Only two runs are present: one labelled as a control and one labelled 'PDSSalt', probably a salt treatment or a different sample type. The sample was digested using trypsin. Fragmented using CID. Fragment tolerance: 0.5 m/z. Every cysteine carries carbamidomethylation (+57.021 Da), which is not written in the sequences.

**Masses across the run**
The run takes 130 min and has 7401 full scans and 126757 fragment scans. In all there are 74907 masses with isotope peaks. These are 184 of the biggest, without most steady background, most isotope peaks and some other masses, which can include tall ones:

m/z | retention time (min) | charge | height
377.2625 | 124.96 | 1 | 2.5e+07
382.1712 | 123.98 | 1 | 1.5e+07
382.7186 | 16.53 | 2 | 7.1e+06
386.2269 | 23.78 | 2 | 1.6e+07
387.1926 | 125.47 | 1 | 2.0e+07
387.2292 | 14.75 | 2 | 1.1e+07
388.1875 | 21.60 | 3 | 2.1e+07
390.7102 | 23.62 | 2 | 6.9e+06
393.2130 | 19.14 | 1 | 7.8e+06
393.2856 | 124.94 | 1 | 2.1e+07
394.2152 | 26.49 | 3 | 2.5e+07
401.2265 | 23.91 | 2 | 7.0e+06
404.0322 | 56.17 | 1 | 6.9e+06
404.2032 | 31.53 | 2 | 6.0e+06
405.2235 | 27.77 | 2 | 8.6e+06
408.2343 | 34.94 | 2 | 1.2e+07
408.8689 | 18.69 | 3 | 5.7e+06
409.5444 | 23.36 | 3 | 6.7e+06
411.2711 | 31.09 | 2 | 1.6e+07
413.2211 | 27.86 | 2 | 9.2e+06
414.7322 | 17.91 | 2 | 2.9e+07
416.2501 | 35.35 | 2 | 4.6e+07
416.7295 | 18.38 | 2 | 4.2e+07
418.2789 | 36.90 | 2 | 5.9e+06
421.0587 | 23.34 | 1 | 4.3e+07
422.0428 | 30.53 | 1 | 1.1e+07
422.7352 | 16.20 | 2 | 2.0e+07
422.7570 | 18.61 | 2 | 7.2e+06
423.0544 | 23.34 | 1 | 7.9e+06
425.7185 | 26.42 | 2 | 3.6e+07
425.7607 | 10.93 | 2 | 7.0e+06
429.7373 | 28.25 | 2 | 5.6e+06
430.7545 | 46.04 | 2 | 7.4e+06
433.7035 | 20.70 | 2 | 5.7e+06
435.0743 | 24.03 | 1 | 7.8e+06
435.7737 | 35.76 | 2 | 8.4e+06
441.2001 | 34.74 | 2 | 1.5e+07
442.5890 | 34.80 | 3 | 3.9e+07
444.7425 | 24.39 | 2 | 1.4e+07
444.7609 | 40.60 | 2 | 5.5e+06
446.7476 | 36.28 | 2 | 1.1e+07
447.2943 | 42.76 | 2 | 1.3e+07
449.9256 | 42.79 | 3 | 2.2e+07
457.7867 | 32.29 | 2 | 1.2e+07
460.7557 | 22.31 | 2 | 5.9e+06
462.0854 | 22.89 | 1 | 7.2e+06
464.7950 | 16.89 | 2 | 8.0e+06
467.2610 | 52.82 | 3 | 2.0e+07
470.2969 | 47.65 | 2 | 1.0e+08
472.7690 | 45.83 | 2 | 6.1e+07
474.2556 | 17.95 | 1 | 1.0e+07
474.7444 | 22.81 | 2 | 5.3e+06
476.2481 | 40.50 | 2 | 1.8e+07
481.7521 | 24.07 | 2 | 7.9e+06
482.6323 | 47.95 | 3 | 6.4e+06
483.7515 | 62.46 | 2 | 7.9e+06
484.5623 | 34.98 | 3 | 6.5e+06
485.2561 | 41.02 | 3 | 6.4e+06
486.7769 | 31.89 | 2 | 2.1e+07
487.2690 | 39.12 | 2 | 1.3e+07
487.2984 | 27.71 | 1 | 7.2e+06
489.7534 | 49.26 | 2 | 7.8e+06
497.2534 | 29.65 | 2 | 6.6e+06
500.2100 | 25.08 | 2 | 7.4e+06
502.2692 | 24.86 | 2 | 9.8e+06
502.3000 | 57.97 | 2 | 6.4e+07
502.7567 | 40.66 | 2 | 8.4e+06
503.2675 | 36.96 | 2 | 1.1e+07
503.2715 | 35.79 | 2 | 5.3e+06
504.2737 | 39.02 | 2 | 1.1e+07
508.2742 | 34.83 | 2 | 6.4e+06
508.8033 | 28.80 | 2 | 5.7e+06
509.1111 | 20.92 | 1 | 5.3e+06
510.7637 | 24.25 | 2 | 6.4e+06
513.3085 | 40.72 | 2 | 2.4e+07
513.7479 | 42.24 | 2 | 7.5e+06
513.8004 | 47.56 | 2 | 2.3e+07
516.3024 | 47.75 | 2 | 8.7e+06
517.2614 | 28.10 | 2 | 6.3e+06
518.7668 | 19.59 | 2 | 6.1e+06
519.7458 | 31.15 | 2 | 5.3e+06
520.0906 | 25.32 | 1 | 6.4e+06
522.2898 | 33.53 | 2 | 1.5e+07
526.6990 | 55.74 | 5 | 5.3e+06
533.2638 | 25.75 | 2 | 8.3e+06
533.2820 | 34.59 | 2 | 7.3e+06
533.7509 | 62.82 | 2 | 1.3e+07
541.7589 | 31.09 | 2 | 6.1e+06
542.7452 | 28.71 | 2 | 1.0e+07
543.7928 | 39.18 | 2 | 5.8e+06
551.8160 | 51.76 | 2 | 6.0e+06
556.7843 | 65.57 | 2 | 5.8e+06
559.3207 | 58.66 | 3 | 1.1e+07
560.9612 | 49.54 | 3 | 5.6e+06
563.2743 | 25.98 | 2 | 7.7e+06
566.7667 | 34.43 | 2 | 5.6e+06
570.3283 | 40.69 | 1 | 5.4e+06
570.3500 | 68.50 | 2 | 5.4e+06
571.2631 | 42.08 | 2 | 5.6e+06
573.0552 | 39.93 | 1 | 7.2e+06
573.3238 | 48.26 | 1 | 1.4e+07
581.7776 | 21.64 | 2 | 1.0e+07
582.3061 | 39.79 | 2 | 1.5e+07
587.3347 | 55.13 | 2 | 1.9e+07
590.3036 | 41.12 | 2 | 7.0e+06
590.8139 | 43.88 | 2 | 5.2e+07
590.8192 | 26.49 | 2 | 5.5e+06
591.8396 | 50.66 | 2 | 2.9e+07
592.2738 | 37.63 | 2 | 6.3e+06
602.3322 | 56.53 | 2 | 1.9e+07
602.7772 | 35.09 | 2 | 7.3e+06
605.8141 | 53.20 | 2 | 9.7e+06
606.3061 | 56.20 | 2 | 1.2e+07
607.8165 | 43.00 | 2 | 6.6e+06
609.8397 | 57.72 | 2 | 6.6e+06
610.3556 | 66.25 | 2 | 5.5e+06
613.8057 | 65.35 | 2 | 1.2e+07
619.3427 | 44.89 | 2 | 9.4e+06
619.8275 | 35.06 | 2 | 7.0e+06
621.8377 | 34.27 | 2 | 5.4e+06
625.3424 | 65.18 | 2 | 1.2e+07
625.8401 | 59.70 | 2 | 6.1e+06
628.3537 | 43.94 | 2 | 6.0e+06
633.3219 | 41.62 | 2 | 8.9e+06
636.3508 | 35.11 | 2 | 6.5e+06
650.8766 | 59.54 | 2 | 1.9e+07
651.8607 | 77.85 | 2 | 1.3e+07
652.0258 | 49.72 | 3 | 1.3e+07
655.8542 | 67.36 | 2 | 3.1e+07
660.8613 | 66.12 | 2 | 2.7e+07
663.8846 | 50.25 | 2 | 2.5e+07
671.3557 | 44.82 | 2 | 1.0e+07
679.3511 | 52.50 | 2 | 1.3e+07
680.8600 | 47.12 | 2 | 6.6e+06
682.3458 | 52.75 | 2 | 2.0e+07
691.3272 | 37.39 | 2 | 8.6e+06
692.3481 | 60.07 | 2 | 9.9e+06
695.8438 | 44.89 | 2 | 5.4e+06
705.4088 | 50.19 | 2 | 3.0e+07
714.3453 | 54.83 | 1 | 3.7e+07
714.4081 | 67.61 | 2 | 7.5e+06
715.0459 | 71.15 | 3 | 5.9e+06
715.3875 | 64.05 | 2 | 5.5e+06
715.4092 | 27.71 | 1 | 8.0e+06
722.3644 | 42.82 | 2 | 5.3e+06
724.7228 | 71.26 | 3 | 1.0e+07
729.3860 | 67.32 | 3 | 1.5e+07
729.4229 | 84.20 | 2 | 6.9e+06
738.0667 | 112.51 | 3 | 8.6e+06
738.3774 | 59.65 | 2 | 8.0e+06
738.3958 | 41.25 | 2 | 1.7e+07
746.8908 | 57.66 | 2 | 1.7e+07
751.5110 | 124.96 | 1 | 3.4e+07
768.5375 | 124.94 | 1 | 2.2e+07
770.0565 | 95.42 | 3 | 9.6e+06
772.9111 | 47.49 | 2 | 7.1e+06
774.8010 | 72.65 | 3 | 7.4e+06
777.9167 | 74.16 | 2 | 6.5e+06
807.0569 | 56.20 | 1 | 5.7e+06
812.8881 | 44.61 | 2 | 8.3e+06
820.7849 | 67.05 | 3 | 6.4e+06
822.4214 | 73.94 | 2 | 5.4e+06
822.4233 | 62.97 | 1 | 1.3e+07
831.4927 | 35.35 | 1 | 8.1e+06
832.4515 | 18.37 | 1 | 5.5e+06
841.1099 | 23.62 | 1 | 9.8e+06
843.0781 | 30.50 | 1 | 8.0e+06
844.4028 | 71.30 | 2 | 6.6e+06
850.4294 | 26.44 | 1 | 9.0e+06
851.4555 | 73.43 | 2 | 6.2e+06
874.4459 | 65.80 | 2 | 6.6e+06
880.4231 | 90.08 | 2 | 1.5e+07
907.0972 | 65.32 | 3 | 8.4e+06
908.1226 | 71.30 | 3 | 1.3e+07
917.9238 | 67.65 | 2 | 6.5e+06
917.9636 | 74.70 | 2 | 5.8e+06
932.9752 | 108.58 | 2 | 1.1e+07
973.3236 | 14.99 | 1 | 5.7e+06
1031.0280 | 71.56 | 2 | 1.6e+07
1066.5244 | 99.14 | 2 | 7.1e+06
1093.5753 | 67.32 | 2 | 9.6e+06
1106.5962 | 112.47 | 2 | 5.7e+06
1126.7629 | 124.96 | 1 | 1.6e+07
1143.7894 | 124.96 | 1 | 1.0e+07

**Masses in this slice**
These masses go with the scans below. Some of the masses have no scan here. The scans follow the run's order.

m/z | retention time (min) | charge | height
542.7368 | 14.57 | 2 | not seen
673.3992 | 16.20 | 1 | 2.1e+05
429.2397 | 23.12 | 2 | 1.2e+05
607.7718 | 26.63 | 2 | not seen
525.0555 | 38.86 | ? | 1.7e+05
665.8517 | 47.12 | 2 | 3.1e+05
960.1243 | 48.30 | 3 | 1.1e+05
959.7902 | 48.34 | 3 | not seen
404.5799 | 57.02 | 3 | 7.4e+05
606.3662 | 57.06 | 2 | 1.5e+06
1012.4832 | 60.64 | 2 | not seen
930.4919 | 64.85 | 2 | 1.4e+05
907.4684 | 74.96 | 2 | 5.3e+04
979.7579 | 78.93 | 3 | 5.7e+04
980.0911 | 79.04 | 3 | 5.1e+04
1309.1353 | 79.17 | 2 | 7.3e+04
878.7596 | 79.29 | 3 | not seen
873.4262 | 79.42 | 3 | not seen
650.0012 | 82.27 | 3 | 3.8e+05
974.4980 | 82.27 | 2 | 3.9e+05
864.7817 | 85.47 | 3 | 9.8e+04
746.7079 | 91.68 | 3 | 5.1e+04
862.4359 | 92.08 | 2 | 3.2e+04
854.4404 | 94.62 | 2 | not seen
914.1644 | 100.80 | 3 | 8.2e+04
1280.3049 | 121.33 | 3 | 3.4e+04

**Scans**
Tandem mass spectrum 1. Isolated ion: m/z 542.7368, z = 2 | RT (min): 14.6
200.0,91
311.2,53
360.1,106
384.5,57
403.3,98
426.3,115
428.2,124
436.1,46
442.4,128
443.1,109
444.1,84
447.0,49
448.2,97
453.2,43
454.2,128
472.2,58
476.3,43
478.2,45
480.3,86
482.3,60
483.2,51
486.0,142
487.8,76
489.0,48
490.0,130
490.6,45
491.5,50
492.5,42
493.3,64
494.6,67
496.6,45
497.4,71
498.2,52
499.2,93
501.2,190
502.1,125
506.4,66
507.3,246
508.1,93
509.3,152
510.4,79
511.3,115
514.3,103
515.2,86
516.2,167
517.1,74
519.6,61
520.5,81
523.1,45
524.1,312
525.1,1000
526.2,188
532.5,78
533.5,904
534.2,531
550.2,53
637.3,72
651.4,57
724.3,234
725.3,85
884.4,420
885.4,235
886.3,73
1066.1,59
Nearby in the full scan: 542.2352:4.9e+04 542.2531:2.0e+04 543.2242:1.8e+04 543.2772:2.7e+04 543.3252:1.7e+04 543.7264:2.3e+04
Match: AQCSSFNNR at M+1 (very strong, 99%)
Fragment ions:
prec-H2O++	533.5
y7	884.4
y7 M+1	885.4
y6	724.3
b5-H2O	516.2
b3	360.1
y3	403.3
b2	200.0
y6 M+1	725.3
y5	637.3
y4	550.2
b4	447.0

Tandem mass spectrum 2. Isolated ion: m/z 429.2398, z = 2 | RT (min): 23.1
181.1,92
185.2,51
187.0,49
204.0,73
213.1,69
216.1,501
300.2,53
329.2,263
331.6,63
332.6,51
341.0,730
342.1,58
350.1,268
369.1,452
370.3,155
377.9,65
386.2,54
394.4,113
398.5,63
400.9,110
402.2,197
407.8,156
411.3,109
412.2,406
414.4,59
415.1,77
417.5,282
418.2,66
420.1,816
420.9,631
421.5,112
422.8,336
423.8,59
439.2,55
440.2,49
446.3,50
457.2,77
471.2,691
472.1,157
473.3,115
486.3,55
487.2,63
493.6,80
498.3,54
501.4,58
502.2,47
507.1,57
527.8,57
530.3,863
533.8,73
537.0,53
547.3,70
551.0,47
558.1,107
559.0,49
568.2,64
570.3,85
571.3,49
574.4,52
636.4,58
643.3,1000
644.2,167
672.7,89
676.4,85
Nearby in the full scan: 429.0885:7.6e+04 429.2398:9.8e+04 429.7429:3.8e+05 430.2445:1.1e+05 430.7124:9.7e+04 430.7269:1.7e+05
Match: not identified

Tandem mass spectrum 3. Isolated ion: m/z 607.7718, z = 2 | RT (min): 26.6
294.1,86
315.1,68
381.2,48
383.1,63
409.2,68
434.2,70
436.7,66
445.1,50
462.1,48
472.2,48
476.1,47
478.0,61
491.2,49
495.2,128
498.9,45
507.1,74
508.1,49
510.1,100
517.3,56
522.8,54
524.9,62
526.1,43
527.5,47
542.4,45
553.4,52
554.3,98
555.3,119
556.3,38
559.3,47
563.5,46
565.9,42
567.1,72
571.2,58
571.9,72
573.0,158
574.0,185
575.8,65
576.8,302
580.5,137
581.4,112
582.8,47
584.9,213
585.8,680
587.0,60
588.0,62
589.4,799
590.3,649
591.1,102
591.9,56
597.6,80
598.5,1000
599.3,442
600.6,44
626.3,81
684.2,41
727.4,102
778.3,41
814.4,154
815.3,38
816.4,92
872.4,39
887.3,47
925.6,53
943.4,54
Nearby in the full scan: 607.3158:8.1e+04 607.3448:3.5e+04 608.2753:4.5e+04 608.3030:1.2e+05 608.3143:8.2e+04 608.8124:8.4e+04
Match: EAAESTMNAYK (very strong, 99%)
Fragment ions:
prec-H2O++	598.5
b6	589.4
y7	814.4
y4	495.2
y6	727.4
b8-H2O	816.4
y5	626.3
b6-H2O	571.2
y8	943.4
y3	381.2
b9-H2O	887.3
y7 M+1	815.3

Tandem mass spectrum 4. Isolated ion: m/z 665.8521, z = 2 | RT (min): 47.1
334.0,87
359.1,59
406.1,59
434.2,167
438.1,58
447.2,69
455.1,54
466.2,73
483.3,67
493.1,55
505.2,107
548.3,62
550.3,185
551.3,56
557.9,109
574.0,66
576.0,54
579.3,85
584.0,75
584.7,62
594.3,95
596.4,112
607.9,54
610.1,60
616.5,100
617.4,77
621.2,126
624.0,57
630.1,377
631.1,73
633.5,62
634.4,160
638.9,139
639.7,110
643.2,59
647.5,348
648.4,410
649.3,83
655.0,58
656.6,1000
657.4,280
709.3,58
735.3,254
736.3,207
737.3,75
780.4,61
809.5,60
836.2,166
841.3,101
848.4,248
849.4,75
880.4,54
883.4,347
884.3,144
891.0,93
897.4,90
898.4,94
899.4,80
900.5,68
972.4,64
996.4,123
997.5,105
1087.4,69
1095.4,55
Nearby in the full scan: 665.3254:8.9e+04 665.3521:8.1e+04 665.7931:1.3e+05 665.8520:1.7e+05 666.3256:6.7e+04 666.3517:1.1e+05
Match: LAANLLTEAGSDR (very strong, 99%)
Fragment ions:
prec-H2O++	656.6
y7	735.3
y8	848.4
y4	434.2
y6	634.4
b6	596.4
y5	505.2
b9	897.4
b6-NH3	579.3
y8 M+1	849.4
b5-NH3	466.2
b5	483.3
b8-NH3	809.5
b9-NH3	880.4

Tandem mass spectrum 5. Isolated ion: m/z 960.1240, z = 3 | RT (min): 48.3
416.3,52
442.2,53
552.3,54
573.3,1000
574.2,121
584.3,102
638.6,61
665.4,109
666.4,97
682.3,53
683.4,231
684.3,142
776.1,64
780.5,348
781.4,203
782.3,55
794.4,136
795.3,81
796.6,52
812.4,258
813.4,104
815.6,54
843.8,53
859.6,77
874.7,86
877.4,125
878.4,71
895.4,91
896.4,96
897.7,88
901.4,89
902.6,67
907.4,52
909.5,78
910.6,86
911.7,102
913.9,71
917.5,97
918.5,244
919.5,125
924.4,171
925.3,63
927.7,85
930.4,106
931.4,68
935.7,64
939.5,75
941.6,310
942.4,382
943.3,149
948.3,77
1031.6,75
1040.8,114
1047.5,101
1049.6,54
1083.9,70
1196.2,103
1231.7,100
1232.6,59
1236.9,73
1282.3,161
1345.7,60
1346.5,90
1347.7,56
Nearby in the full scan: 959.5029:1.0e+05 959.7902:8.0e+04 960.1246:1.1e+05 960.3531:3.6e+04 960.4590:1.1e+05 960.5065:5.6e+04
Match: TADSASATATASTSSAAAAAESTDPPVATPAK at M+1 (strong, 90%)
Fragment ions:
y8	780.5
b22++	941.6
y7	683.4
y8 M+1	781.4
b29++	1282.3
b10	877.4
y7-H2O	665.4
b11-H2O	930.4
b27++	1196.2
b28++	1231.7
y9	895.4
b21++	897.7
b11	948.3
b11-H2O M+1	931.4
b24++	1049.6
b16-H2O++	682.3
y4	416.3

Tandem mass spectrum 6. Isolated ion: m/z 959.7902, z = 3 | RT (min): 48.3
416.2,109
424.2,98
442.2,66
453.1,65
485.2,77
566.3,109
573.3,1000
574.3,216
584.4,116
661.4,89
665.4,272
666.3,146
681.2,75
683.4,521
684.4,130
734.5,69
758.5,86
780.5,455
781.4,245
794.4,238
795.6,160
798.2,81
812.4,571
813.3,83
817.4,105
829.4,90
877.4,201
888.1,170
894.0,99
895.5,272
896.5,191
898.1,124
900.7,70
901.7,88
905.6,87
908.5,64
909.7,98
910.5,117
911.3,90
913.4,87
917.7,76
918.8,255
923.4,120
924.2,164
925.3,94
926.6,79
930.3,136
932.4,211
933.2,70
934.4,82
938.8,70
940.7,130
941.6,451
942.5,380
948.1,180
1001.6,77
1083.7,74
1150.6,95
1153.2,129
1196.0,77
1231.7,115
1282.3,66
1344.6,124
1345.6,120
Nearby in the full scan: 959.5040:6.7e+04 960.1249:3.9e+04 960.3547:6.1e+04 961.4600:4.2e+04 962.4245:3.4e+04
Match: TADSASATATASTSSAAAAAESTDPPVATPAK (weak, 60%)
Fragment ions:
y7	683.4
y8	780.5
b22++	941.6
y7-H2O	665.4
y9	895.5
y8 M+1	781.4
b22-H2O++	932.4
b10	877.4
y9 M+1	896.5
y7 M+1	684.4
b21++	898.1
b28++	1231.7
y4	416.2
b27++	1196.0
y11	1083.7
b29++	1282.3

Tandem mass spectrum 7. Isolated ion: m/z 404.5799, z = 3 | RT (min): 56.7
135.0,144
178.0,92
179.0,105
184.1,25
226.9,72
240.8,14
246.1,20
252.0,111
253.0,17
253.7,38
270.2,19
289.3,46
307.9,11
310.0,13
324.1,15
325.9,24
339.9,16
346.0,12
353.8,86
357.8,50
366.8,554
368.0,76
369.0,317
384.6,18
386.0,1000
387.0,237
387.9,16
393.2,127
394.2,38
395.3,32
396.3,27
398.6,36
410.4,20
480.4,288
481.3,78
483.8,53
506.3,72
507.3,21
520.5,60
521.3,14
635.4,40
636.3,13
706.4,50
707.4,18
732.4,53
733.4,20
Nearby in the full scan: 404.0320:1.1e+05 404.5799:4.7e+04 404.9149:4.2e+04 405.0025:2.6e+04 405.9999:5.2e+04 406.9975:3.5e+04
Match: RIPIPELFAR (very strong, 99%)
Fragment ions:
y6++	366.8
b4	480.4
y3	393.2
b6++	353.8
b4 M+1	481.3
y4	506.3
b8++	483.8
y6	732.4
b6	706.4
b5++	289.3
y5	635.4
y4++	253.7
y3 M+1	394.2
b3++	184.1
y4 M+1	507.3
y6 M+1	733.4
b7++	410.4
y2	246.1
b2	270.2
b6 M+1	707.4
y5 M+1	636.3

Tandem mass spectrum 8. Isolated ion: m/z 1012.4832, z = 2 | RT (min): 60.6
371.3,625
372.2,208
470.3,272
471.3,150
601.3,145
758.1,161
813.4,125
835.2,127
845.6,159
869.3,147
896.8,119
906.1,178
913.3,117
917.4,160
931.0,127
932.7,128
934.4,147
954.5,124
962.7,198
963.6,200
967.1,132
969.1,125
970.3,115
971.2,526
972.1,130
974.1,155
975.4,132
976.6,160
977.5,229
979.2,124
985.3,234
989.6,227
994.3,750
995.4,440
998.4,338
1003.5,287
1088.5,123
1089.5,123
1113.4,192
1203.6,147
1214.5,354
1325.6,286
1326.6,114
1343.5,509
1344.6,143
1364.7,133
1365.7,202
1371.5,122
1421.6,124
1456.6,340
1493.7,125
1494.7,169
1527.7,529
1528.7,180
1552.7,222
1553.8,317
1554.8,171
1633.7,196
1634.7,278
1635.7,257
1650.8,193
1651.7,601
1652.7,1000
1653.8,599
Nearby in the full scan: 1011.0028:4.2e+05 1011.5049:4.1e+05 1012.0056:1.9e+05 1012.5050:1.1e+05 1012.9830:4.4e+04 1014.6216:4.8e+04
Match: NVLAVALETDYSYDHADK (very strong, 99%)
Fragment ions:
y13	1527.7
y11	1343.5
y10	1214.5
y12	1456.6
y8	998.4
prec-H2O++	1003.5
y4	470.3
y9	1113.4
y13 M+1	1528.7
y16++	906.1
y11 M+1	1344.6
y7	835.2
b13-H2O	1421.6

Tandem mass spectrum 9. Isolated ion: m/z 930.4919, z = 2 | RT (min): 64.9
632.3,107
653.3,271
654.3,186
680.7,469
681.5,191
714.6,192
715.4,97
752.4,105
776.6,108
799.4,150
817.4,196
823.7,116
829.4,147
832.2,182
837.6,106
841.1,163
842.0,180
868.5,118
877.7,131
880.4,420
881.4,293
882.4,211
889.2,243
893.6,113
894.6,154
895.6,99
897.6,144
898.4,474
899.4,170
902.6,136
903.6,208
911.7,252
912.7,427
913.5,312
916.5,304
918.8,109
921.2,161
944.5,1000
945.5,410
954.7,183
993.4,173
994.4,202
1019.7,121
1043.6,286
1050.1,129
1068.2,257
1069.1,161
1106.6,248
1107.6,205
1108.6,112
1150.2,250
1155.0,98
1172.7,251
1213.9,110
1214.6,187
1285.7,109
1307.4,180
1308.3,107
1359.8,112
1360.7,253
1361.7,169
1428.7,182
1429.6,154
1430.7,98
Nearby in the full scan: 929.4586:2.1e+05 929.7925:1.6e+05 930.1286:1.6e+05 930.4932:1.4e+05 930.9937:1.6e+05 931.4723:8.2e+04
Match: SVLMGSLEVPSQSADVIK (strong, 90%)
Fragment ions:
y9	944.5
b9-H2O	898.4
y9 M+1	945.5
b9	916.5
y10	1043.6
y11	1172.7
b8	817.4
b9-H2O M+1	899.4
b8-H2O	799.4
y8-H2O	829.4
y12	1285.7
y6	632.3
y16++	837.6

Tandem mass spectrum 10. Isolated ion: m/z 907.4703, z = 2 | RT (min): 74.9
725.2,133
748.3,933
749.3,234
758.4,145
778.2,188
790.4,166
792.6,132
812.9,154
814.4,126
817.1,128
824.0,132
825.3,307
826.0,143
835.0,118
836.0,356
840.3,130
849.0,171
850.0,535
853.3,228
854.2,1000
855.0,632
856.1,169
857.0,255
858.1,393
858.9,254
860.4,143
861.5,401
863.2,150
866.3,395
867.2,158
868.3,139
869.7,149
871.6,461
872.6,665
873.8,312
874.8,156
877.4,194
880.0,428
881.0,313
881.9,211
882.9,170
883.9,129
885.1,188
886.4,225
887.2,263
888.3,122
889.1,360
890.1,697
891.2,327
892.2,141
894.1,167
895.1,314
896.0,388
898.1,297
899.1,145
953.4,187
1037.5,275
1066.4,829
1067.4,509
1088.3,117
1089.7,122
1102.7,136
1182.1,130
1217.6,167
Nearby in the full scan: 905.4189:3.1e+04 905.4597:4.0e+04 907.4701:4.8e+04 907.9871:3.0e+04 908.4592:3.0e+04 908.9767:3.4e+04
Match: DPELAADLQIPSGFNVK (strong, 90%)
Fragment ions:
y7	748.3
b10	1066.4
y16++	850.0
b10 M+1	1067.4
y8	861.5
b8	825.3
y7 M+1	749.3
b9	953.4
y11	1217.6
y10	1102.7

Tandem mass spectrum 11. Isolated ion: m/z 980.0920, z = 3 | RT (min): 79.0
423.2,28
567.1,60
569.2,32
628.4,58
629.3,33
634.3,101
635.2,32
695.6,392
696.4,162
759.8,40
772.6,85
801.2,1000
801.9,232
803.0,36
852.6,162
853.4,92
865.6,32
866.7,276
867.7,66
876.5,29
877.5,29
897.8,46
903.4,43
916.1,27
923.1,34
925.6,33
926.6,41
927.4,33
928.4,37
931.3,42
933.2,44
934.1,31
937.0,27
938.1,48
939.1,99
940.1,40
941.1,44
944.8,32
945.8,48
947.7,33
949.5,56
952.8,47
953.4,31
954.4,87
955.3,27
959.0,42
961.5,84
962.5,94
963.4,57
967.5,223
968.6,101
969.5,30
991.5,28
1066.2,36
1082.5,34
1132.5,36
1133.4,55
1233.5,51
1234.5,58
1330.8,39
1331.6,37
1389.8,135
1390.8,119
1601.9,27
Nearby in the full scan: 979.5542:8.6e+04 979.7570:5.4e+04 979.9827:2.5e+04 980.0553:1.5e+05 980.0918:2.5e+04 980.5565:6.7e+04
Match: VQNNEDWSLFCPNEAPGLADCWGEK at M+2 (very weak, 35%); ELDLSITSSNSNSKNDTYSGDSCSNSR (very weak, 10%); VQNNEDWSLFCPN[Deamidated]EAPGLADCWGEK at M+1 (very weak, 5%); VQN[Deamidated]NEDWSLFCPNEAPGLADCWGEK at M+1 (very weak, 5%)
Fragment ions (best match):
y15++	852.6
y14++	772.6
y8-NH3	961.5
b10	1233.5
y10	1132.5

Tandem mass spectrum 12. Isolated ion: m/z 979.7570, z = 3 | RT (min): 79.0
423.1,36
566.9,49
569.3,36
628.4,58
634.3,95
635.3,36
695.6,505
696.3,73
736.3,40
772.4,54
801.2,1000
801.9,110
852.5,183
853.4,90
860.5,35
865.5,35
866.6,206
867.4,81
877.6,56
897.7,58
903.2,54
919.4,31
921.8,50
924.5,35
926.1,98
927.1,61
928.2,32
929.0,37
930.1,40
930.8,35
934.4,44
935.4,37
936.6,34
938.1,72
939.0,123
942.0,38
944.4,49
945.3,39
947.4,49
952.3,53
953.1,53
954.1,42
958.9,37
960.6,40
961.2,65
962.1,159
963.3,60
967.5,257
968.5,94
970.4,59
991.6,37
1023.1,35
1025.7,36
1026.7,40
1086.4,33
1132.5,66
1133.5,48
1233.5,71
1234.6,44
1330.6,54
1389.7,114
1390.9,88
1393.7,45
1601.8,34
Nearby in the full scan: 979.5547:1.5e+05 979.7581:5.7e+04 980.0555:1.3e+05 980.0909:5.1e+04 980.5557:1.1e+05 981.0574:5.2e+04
Match: VQNNEDWSLFCPNEAPGLADCWGEK at M+1 (moderate, 80%)
Fragment ions:
y15++	852.5
y16++	926.1
b10	1233.5
y10	1132.5
y14++	772.4
y10++	566.9
y10 M+1	1133.5
b11	1393.7
b10 M+1	1234.6
y7	865.5
b9	1086.4

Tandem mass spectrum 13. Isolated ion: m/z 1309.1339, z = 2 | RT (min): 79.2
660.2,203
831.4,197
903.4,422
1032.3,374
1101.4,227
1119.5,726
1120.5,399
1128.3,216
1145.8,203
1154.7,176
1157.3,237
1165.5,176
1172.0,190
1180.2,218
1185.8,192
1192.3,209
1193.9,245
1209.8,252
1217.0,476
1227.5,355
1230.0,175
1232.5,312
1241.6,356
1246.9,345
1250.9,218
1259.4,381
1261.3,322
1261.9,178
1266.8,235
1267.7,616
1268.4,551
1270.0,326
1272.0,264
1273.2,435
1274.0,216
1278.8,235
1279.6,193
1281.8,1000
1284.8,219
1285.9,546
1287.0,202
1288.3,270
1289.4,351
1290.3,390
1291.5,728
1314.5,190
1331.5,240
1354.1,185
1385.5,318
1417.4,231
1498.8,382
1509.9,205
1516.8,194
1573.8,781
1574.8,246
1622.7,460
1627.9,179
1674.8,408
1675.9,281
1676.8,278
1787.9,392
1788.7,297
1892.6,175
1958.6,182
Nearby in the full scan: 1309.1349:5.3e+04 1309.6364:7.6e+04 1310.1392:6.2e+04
Match: ANLDDMAVLTGGQVISEDQGLDLDK (very strong, 99%)
Fragment ions:
y15	1573.8
y10	1119.5
y23++	1217.0
y8	903.4
y16	1674.8
y10 M+1	1120.5
y17	1787.9
b15	1498.8
y9	1032.3
b14	1385.5
y11	1232.5
y17 M+1	1788.7
y16 M+1	1675.9
y15 M+1	1574.8
y12	1331.5
b11	1101.4
b6 or y6	660.2
y14	1516.8

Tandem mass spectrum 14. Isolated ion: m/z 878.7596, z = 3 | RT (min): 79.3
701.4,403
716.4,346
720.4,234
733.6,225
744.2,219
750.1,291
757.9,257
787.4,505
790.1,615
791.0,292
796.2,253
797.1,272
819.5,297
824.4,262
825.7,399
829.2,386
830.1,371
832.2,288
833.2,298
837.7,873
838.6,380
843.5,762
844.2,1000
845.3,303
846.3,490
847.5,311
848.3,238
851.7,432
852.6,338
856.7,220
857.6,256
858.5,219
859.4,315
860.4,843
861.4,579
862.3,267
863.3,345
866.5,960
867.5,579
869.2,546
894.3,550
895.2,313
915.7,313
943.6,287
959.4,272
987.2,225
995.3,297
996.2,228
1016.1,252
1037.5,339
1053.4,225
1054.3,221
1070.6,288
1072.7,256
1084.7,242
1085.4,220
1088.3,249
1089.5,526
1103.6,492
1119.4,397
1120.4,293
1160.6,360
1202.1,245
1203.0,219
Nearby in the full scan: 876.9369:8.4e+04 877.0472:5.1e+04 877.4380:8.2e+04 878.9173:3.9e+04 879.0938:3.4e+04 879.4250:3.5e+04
Match: ANLDDM[Oxidation]AVLTGGQVISEDQGLDLDK at M+1 (strong, 90%)
Fragment ions:
y15++	787.4
b8	846.3
b14++	701.4
y10	1119.4
b8 M+1	847.5
y10 M+1	1120.4
b9	959.4
b15++	757.9
b21++	1072.7
b20++	1016.1
y20++	1053.4

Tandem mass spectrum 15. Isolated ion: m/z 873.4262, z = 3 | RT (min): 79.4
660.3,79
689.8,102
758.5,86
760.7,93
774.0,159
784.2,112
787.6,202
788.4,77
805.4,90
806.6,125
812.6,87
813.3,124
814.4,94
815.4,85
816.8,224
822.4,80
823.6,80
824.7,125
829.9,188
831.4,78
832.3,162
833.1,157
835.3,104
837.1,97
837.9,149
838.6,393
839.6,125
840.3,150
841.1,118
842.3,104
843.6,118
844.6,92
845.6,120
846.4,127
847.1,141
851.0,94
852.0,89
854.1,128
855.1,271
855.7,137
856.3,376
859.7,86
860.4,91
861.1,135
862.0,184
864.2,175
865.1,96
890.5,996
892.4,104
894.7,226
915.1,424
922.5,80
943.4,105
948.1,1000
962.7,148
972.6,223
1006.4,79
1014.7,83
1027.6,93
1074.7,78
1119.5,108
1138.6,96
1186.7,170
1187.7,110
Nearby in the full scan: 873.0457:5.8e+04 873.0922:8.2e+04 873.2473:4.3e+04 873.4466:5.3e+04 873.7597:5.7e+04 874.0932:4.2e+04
Match: ANLDDMAVLTGGQVISEDQGLDLDK at M+1 (moderate, 65%)
Fragment ions:
b18++	915.1
y17++	894.7
y15++	787.6
y16++	837.9
y10	1119.5
b9	943.4

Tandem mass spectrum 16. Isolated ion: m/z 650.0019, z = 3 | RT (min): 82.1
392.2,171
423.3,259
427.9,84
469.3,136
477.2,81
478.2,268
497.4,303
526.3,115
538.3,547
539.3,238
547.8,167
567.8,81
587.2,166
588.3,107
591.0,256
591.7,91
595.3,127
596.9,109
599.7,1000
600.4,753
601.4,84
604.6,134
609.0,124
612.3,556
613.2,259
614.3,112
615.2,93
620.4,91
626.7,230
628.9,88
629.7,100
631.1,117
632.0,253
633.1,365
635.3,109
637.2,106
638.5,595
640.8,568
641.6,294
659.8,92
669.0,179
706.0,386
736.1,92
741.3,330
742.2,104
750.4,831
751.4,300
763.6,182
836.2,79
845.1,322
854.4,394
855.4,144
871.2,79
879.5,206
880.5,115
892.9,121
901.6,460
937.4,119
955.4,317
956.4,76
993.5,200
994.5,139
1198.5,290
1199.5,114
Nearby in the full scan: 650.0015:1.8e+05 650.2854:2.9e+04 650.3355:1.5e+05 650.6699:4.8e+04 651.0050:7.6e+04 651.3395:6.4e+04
Match: APDQTVELTNEVIDYLK (very strong, 99%)
Fragment ions:
b11++	599.7
y6	750.4
b6	612.3
y4	538.3
b16++	901.6
b8	854.4
b13++	706.0
b7	741.3
b15++	845.1
b9	955.4
y8++	497.4
y6 M+1	751.4
b11	1198.5
b9++	478.2
b6 M+1	613.2
y3	423.3
b11-H2O++	591.0
y4 M+1	539.3
y7	879.5
y8	993.5
b14++	763.6
y11++	669.0
y9++	547.8
b8 M+1	855.4
y8 M+1	994.5
b9-H2O++	469.3
y10++	604.6
y10-H2O++ or b6-NH3	595.3
b9-H2O	937.4
b10-H2O++	526.3
y7 M+1	880.5
b11 M+1	1199.5
b7 M+1	742.2
b8++	427.9
b15-H2O++	836.2
b9 M+1	956.4

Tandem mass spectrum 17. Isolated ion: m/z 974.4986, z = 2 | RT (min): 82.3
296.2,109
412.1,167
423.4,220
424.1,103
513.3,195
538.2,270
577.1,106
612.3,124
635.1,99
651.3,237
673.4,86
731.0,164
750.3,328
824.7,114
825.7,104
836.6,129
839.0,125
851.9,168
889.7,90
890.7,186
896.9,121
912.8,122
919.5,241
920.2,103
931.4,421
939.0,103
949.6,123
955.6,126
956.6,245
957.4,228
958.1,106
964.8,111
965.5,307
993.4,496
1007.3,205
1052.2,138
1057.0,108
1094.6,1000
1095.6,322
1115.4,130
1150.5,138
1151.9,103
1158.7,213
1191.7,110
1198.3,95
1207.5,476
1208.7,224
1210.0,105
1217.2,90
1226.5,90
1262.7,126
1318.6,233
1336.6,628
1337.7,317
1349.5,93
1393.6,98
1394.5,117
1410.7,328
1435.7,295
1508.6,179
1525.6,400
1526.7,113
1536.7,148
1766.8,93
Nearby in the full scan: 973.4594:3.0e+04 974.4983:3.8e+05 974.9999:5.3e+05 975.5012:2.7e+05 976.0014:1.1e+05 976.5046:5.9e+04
Same neutral mass as scan 16, in a different charge state and at about the same time. Recurring here: scan 16's b6, b9, y3, y4, y6 and y8.
Match: APDQTVELTNEVIDYLK (very strong, 99%)
Fragment ions:
y9	1094.6
y11	1336.6
y8	993.4
y10	1207.5
b14	1525.6
b13	1410.7
y6	750.3
y9 M+1	1095.6
y11 M+1	1337.7
prec-H2O++	965.5
y12	1435.7
y4	538.2
y5	651.3
y11-H2O	1318.6
y10 M+1	1208.7
y3	423.4
b5	513.3
y15++	890.7
b14-NH3	1508.6
b4	412.1
y13	1536.7
b9	955.6
b6	612.3
b14 M+1	1526.7
y16++	939.0
b13-NH3	1393.6

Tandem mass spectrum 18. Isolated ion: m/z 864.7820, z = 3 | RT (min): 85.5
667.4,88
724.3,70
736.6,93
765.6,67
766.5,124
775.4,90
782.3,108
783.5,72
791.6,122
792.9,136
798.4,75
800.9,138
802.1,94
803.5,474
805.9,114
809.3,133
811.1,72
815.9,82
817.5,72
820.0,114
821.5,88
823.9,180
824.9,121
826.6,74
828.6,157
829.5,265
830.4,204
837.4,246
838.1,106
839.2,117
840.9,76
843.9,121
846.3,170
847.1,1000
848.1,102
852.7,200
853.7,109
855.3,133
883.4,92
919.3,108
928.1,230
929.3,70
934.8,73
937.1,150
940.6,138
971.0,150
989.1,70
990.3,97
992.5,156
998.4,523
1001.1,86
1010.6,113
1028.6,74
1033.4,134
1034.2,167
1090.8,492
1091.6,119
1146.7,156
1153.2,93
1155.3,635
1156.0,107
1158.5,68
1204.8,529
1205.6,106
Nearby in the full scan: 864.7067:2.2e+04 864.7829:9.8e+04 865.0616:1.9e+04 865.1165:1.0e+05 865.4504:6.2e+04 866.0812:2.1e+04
Match: ALVENADDFSDRPVAPFLVFLEK (very strong, 99%)
Fragment ions:
y20++	1155.3
y21++	1204.8
y17++	998.4
y19++	1090.8
y21+++	803.5
y8	992.5
y16++	940.6
y18++	1033.4
b12++	667.4
y17-H2O++	989.1
b14++	765.6

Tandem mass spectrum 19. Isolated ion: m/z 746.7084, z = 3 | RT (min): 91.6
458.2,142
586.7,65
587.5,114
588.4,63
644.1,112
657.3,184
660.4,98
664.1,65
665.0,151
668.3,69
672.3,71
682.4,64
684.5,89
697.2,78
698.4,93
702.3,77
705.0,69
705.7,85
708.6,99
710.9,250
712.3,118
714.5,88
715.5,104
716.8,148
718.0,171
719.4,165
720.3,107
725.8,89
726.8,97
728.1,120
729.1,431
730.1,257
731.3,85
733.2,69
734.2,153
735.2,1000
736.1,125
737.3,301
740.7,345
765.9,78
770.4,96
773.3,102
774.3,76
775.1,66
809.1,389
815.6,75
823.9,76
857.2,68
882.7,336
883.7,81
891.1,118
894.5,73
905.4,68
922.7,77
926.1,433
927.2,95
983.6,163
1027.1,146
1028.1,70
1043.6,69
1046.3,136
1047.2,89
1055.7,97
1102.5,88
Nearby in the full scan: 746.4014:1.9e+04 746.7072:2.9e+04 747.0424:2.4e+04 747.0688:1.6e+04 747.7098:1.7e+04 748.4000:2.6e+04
Match: QGSDSFEAEIMSWLATPLKK (very strong, 99%)
Fragment ions:
b13++	735.2
y16++ or b17++	926.1
y14++	809.1
prec-H2O+++	740.7
y15++	882.7
y6	657.3
y17++	983.6
b7-NH3	734.2
y18++	1027.1
b5-NH3	458.2
y19++	1055.7
y7	770.4
y9	1043.6
b7-H2O	733.2

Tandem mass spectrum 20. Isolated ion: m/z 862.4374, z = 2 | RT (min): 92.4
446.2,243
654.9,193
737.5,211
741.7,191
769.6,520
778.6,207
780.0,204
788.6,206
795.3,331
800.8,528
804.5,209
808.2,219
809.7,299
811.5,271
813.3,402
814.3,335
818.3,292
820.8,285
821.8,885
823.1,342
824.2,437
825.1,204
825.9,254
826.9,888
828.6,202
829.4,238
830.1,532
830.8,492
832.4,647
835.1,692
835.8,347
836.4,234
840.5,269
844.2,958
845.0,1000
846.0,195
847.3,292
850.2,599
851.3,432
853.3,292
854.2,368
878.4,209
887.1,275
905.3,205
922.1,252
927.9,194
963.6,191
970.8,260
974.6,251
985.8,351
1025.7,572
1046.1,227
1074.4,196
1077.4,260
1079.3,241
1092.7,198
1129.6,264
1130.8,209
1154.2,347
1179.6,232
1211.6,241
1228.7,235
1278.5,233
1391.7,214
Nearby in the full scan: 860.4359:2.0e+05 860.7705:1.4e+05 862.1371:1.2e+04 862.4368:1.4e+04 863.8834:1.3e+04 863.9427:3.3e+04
Match: M[Oxidation]NAYVDLLNDILSAR (strong, 90%)
Fragment ions:
prec-NH3++	854.2
prec-H2O++	853.3
y10	1129.6
y4	446.2
y11	1228.7
b11	1278.5
y12 or b12	1391.7
y10 M+1	1130.8
y7	788.6

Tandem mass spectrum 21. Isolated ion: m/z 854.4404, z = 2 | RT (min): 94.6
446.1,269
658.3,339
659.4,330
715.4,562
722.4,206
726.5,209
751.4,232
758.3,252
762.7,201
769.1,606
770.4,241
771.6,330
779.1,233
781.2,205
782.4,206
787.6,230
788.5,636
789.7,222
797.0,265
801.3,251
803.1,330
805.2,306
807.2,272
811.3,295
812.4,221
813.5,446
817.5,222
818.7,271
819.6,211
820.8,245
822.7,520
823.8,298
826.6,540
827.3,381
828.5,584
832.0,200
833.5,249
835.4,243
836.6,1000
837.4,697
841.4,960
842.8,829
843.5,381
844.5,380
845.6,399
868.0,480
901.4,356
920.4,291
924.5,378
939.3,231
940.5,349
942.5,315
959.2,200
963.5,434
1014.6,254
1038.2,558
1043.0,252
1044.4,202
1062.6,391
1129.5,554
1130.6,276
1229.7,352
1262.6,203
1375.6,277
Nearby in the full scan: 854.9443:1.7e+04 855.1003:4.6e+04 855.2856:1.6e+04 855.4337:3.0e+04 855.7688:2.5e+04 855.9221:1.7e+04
Relative to scan 20, this peptide measures about 15.99 Da lighter. The peaks in common include scan 20's y4, y7 and y10. Moved by the same mass: that scan's b11 to 1262.6.
Match: MNAYVDLLNDILSAR (strong, 90%)
Fragment ions:
y7	788.5
y10	1129.5
prec-H2O++	845.6
y8	901.4
b8	920.4
b12	1375.6
y10 M+1	1130.6
b7	807.2
y4	446.1
y9	1014.6
y7-H2O	770.4
y7 M+1	789.7
b11	1262.6

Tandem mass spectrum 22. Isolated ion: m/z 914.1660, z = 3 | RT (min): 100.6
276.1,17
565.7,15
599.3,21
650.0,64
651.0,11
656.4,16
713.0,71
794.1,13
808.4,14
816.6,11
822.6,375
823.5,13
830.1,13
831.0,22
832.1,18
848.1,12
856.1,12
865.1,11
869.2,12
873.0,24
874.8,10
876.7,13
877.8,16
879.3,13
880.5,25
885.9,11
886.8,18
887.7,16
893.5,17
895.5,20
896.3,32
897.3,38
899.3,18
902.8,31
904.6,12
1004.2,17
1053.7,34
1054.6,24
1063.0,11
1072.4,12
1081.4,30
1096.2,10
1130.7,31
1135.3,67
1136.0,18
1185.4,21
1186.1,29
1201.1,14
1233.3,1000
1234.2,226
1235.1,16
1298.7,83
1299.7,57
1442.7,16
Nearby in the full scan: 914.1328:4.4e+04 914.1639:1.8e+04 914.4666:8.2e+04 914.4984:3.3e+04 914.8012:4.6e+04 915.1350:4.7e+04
Match: DALAPASQDLVFTLPAPSFTVPELLK (weak, 60%)
Fragment ions:
y12	1298.7
b14-H2O++	713.0
y12++	650.0
y12 M+1	1299.7
a11	1053.7
y10	1130.7
b11	1081.4
y22++	1186.1
y15++	831.0
y5	599.3

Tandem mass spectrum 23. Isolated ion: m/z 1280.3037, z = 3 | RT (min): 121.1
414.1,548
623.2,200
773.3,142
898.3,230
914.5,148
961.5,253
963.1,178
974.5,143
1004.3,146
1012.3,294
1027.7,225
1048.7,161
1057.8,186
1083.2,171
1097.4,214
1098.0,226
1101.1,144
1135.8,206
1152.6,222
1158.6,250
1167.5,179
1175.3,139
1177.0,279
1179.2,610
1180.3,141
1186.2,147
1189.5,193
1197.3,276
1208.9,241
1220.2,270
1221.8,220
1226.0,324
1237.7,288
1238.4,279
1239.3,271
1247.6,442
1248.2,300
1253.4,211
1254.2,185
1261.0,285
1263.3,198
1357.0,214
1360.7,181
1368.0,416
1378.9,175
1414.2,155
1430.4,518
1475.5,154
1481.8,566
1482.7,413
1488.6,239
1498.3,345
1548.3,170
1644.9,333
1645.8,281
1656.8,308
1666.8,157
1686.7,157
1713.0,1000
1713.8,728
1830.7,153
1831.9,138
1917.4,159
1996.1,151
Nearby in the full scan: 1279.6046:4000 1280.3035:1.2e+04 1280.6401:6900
Match: DPDPVVFLENELLYGESFPVSDEVLDSSFALPIGK at M+1 (weak, 55%); DPDPVVFLEN[Deamidated]ELLYGESFPVSDEVLDSSFALPIGK (very weak, 5%)
Either deamidation, or the instrument picked a heavier isotope.
Fragment ions (best match):
b31++	1713.0
y22++	1179.2
b13	1481.8
y4	414.1
b13 M+1	1482.7
b14	1644.9
b9	1012.3
b11-H2O	1237.7
b14 M+1	1645.8
y18++	961.5
y21++	1098.0
y25++	1357.0
b6	623.2
b16	1830.7
y19++	1004.3
b16 M+1	1831.9

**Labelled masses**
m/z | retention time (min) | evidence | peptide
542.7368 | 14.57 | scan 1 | AQCSSFNNR at M+1
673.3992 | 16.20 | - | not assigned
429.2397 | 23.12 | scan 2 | not assigned
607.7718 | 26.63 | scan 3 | EAAESTMNAYK
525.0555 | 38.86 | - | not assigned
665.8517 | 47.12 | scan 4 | LAANLLTEAGSDR
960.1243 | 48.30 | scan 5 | TADSASATATASTSSAAAAAESTDPPVATPAK at M+1
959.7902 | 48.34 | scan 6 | TADSASATATASTSSAAAAAESTDPPVATPAK (uncertain)
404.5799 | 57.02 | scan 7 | RIPIPELFAR
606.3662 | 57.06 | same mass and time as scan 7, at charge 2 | RIPIPELFAR
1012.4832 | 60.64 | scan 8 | NVLAVALETDYSYDHADK
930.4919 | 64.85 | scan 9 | SVLMGSLEVPSQSADVIK
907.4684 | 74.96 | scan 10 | DPELAADLQIPSGFNVK
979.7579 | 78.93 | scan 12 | VQNNEDWSLFCPNEAPGLADCWGEK at M+1 (uncertain)
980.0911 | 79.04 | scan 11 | VQNNEDWSLFCPNEAPGLADCWGEK at M+2 (only a guess)
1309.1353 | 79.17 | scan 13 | ANLDDMAVLTGGQVISEDQGLDLDK
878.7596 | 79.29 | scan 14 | ANLDDM[Oxidation]AVLTGGQVISEDQGLDLDK at M+1
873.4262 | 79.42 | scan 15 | ANLDDMAVLTGGQVISEDQGLDLDK at M+1 (uncertain)
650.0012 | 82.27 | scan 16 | APDQTVELTNEVIDYLK
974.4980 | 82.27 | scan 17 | APDQTVELTNEVIDYLK
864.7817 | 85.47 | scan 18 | ALVENADDFSDRPVAPFLVFLEK
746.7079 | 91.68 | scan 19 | QGSDSFEAEIMSWLATPLKK
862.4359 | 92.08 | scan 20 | M[Oxidation]NAYVDLLNDILSAR
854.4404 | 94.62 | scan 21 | MNAYVDLLNDILSAR
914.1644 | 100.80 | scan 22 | DALAPASQDLVFTLPAPSFTVPELLK (uncertain)
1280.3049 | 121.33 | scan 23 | DPDPVVFLENELLYGESFPVSDEVLDSSFALPIGK at M+1 (uncertain)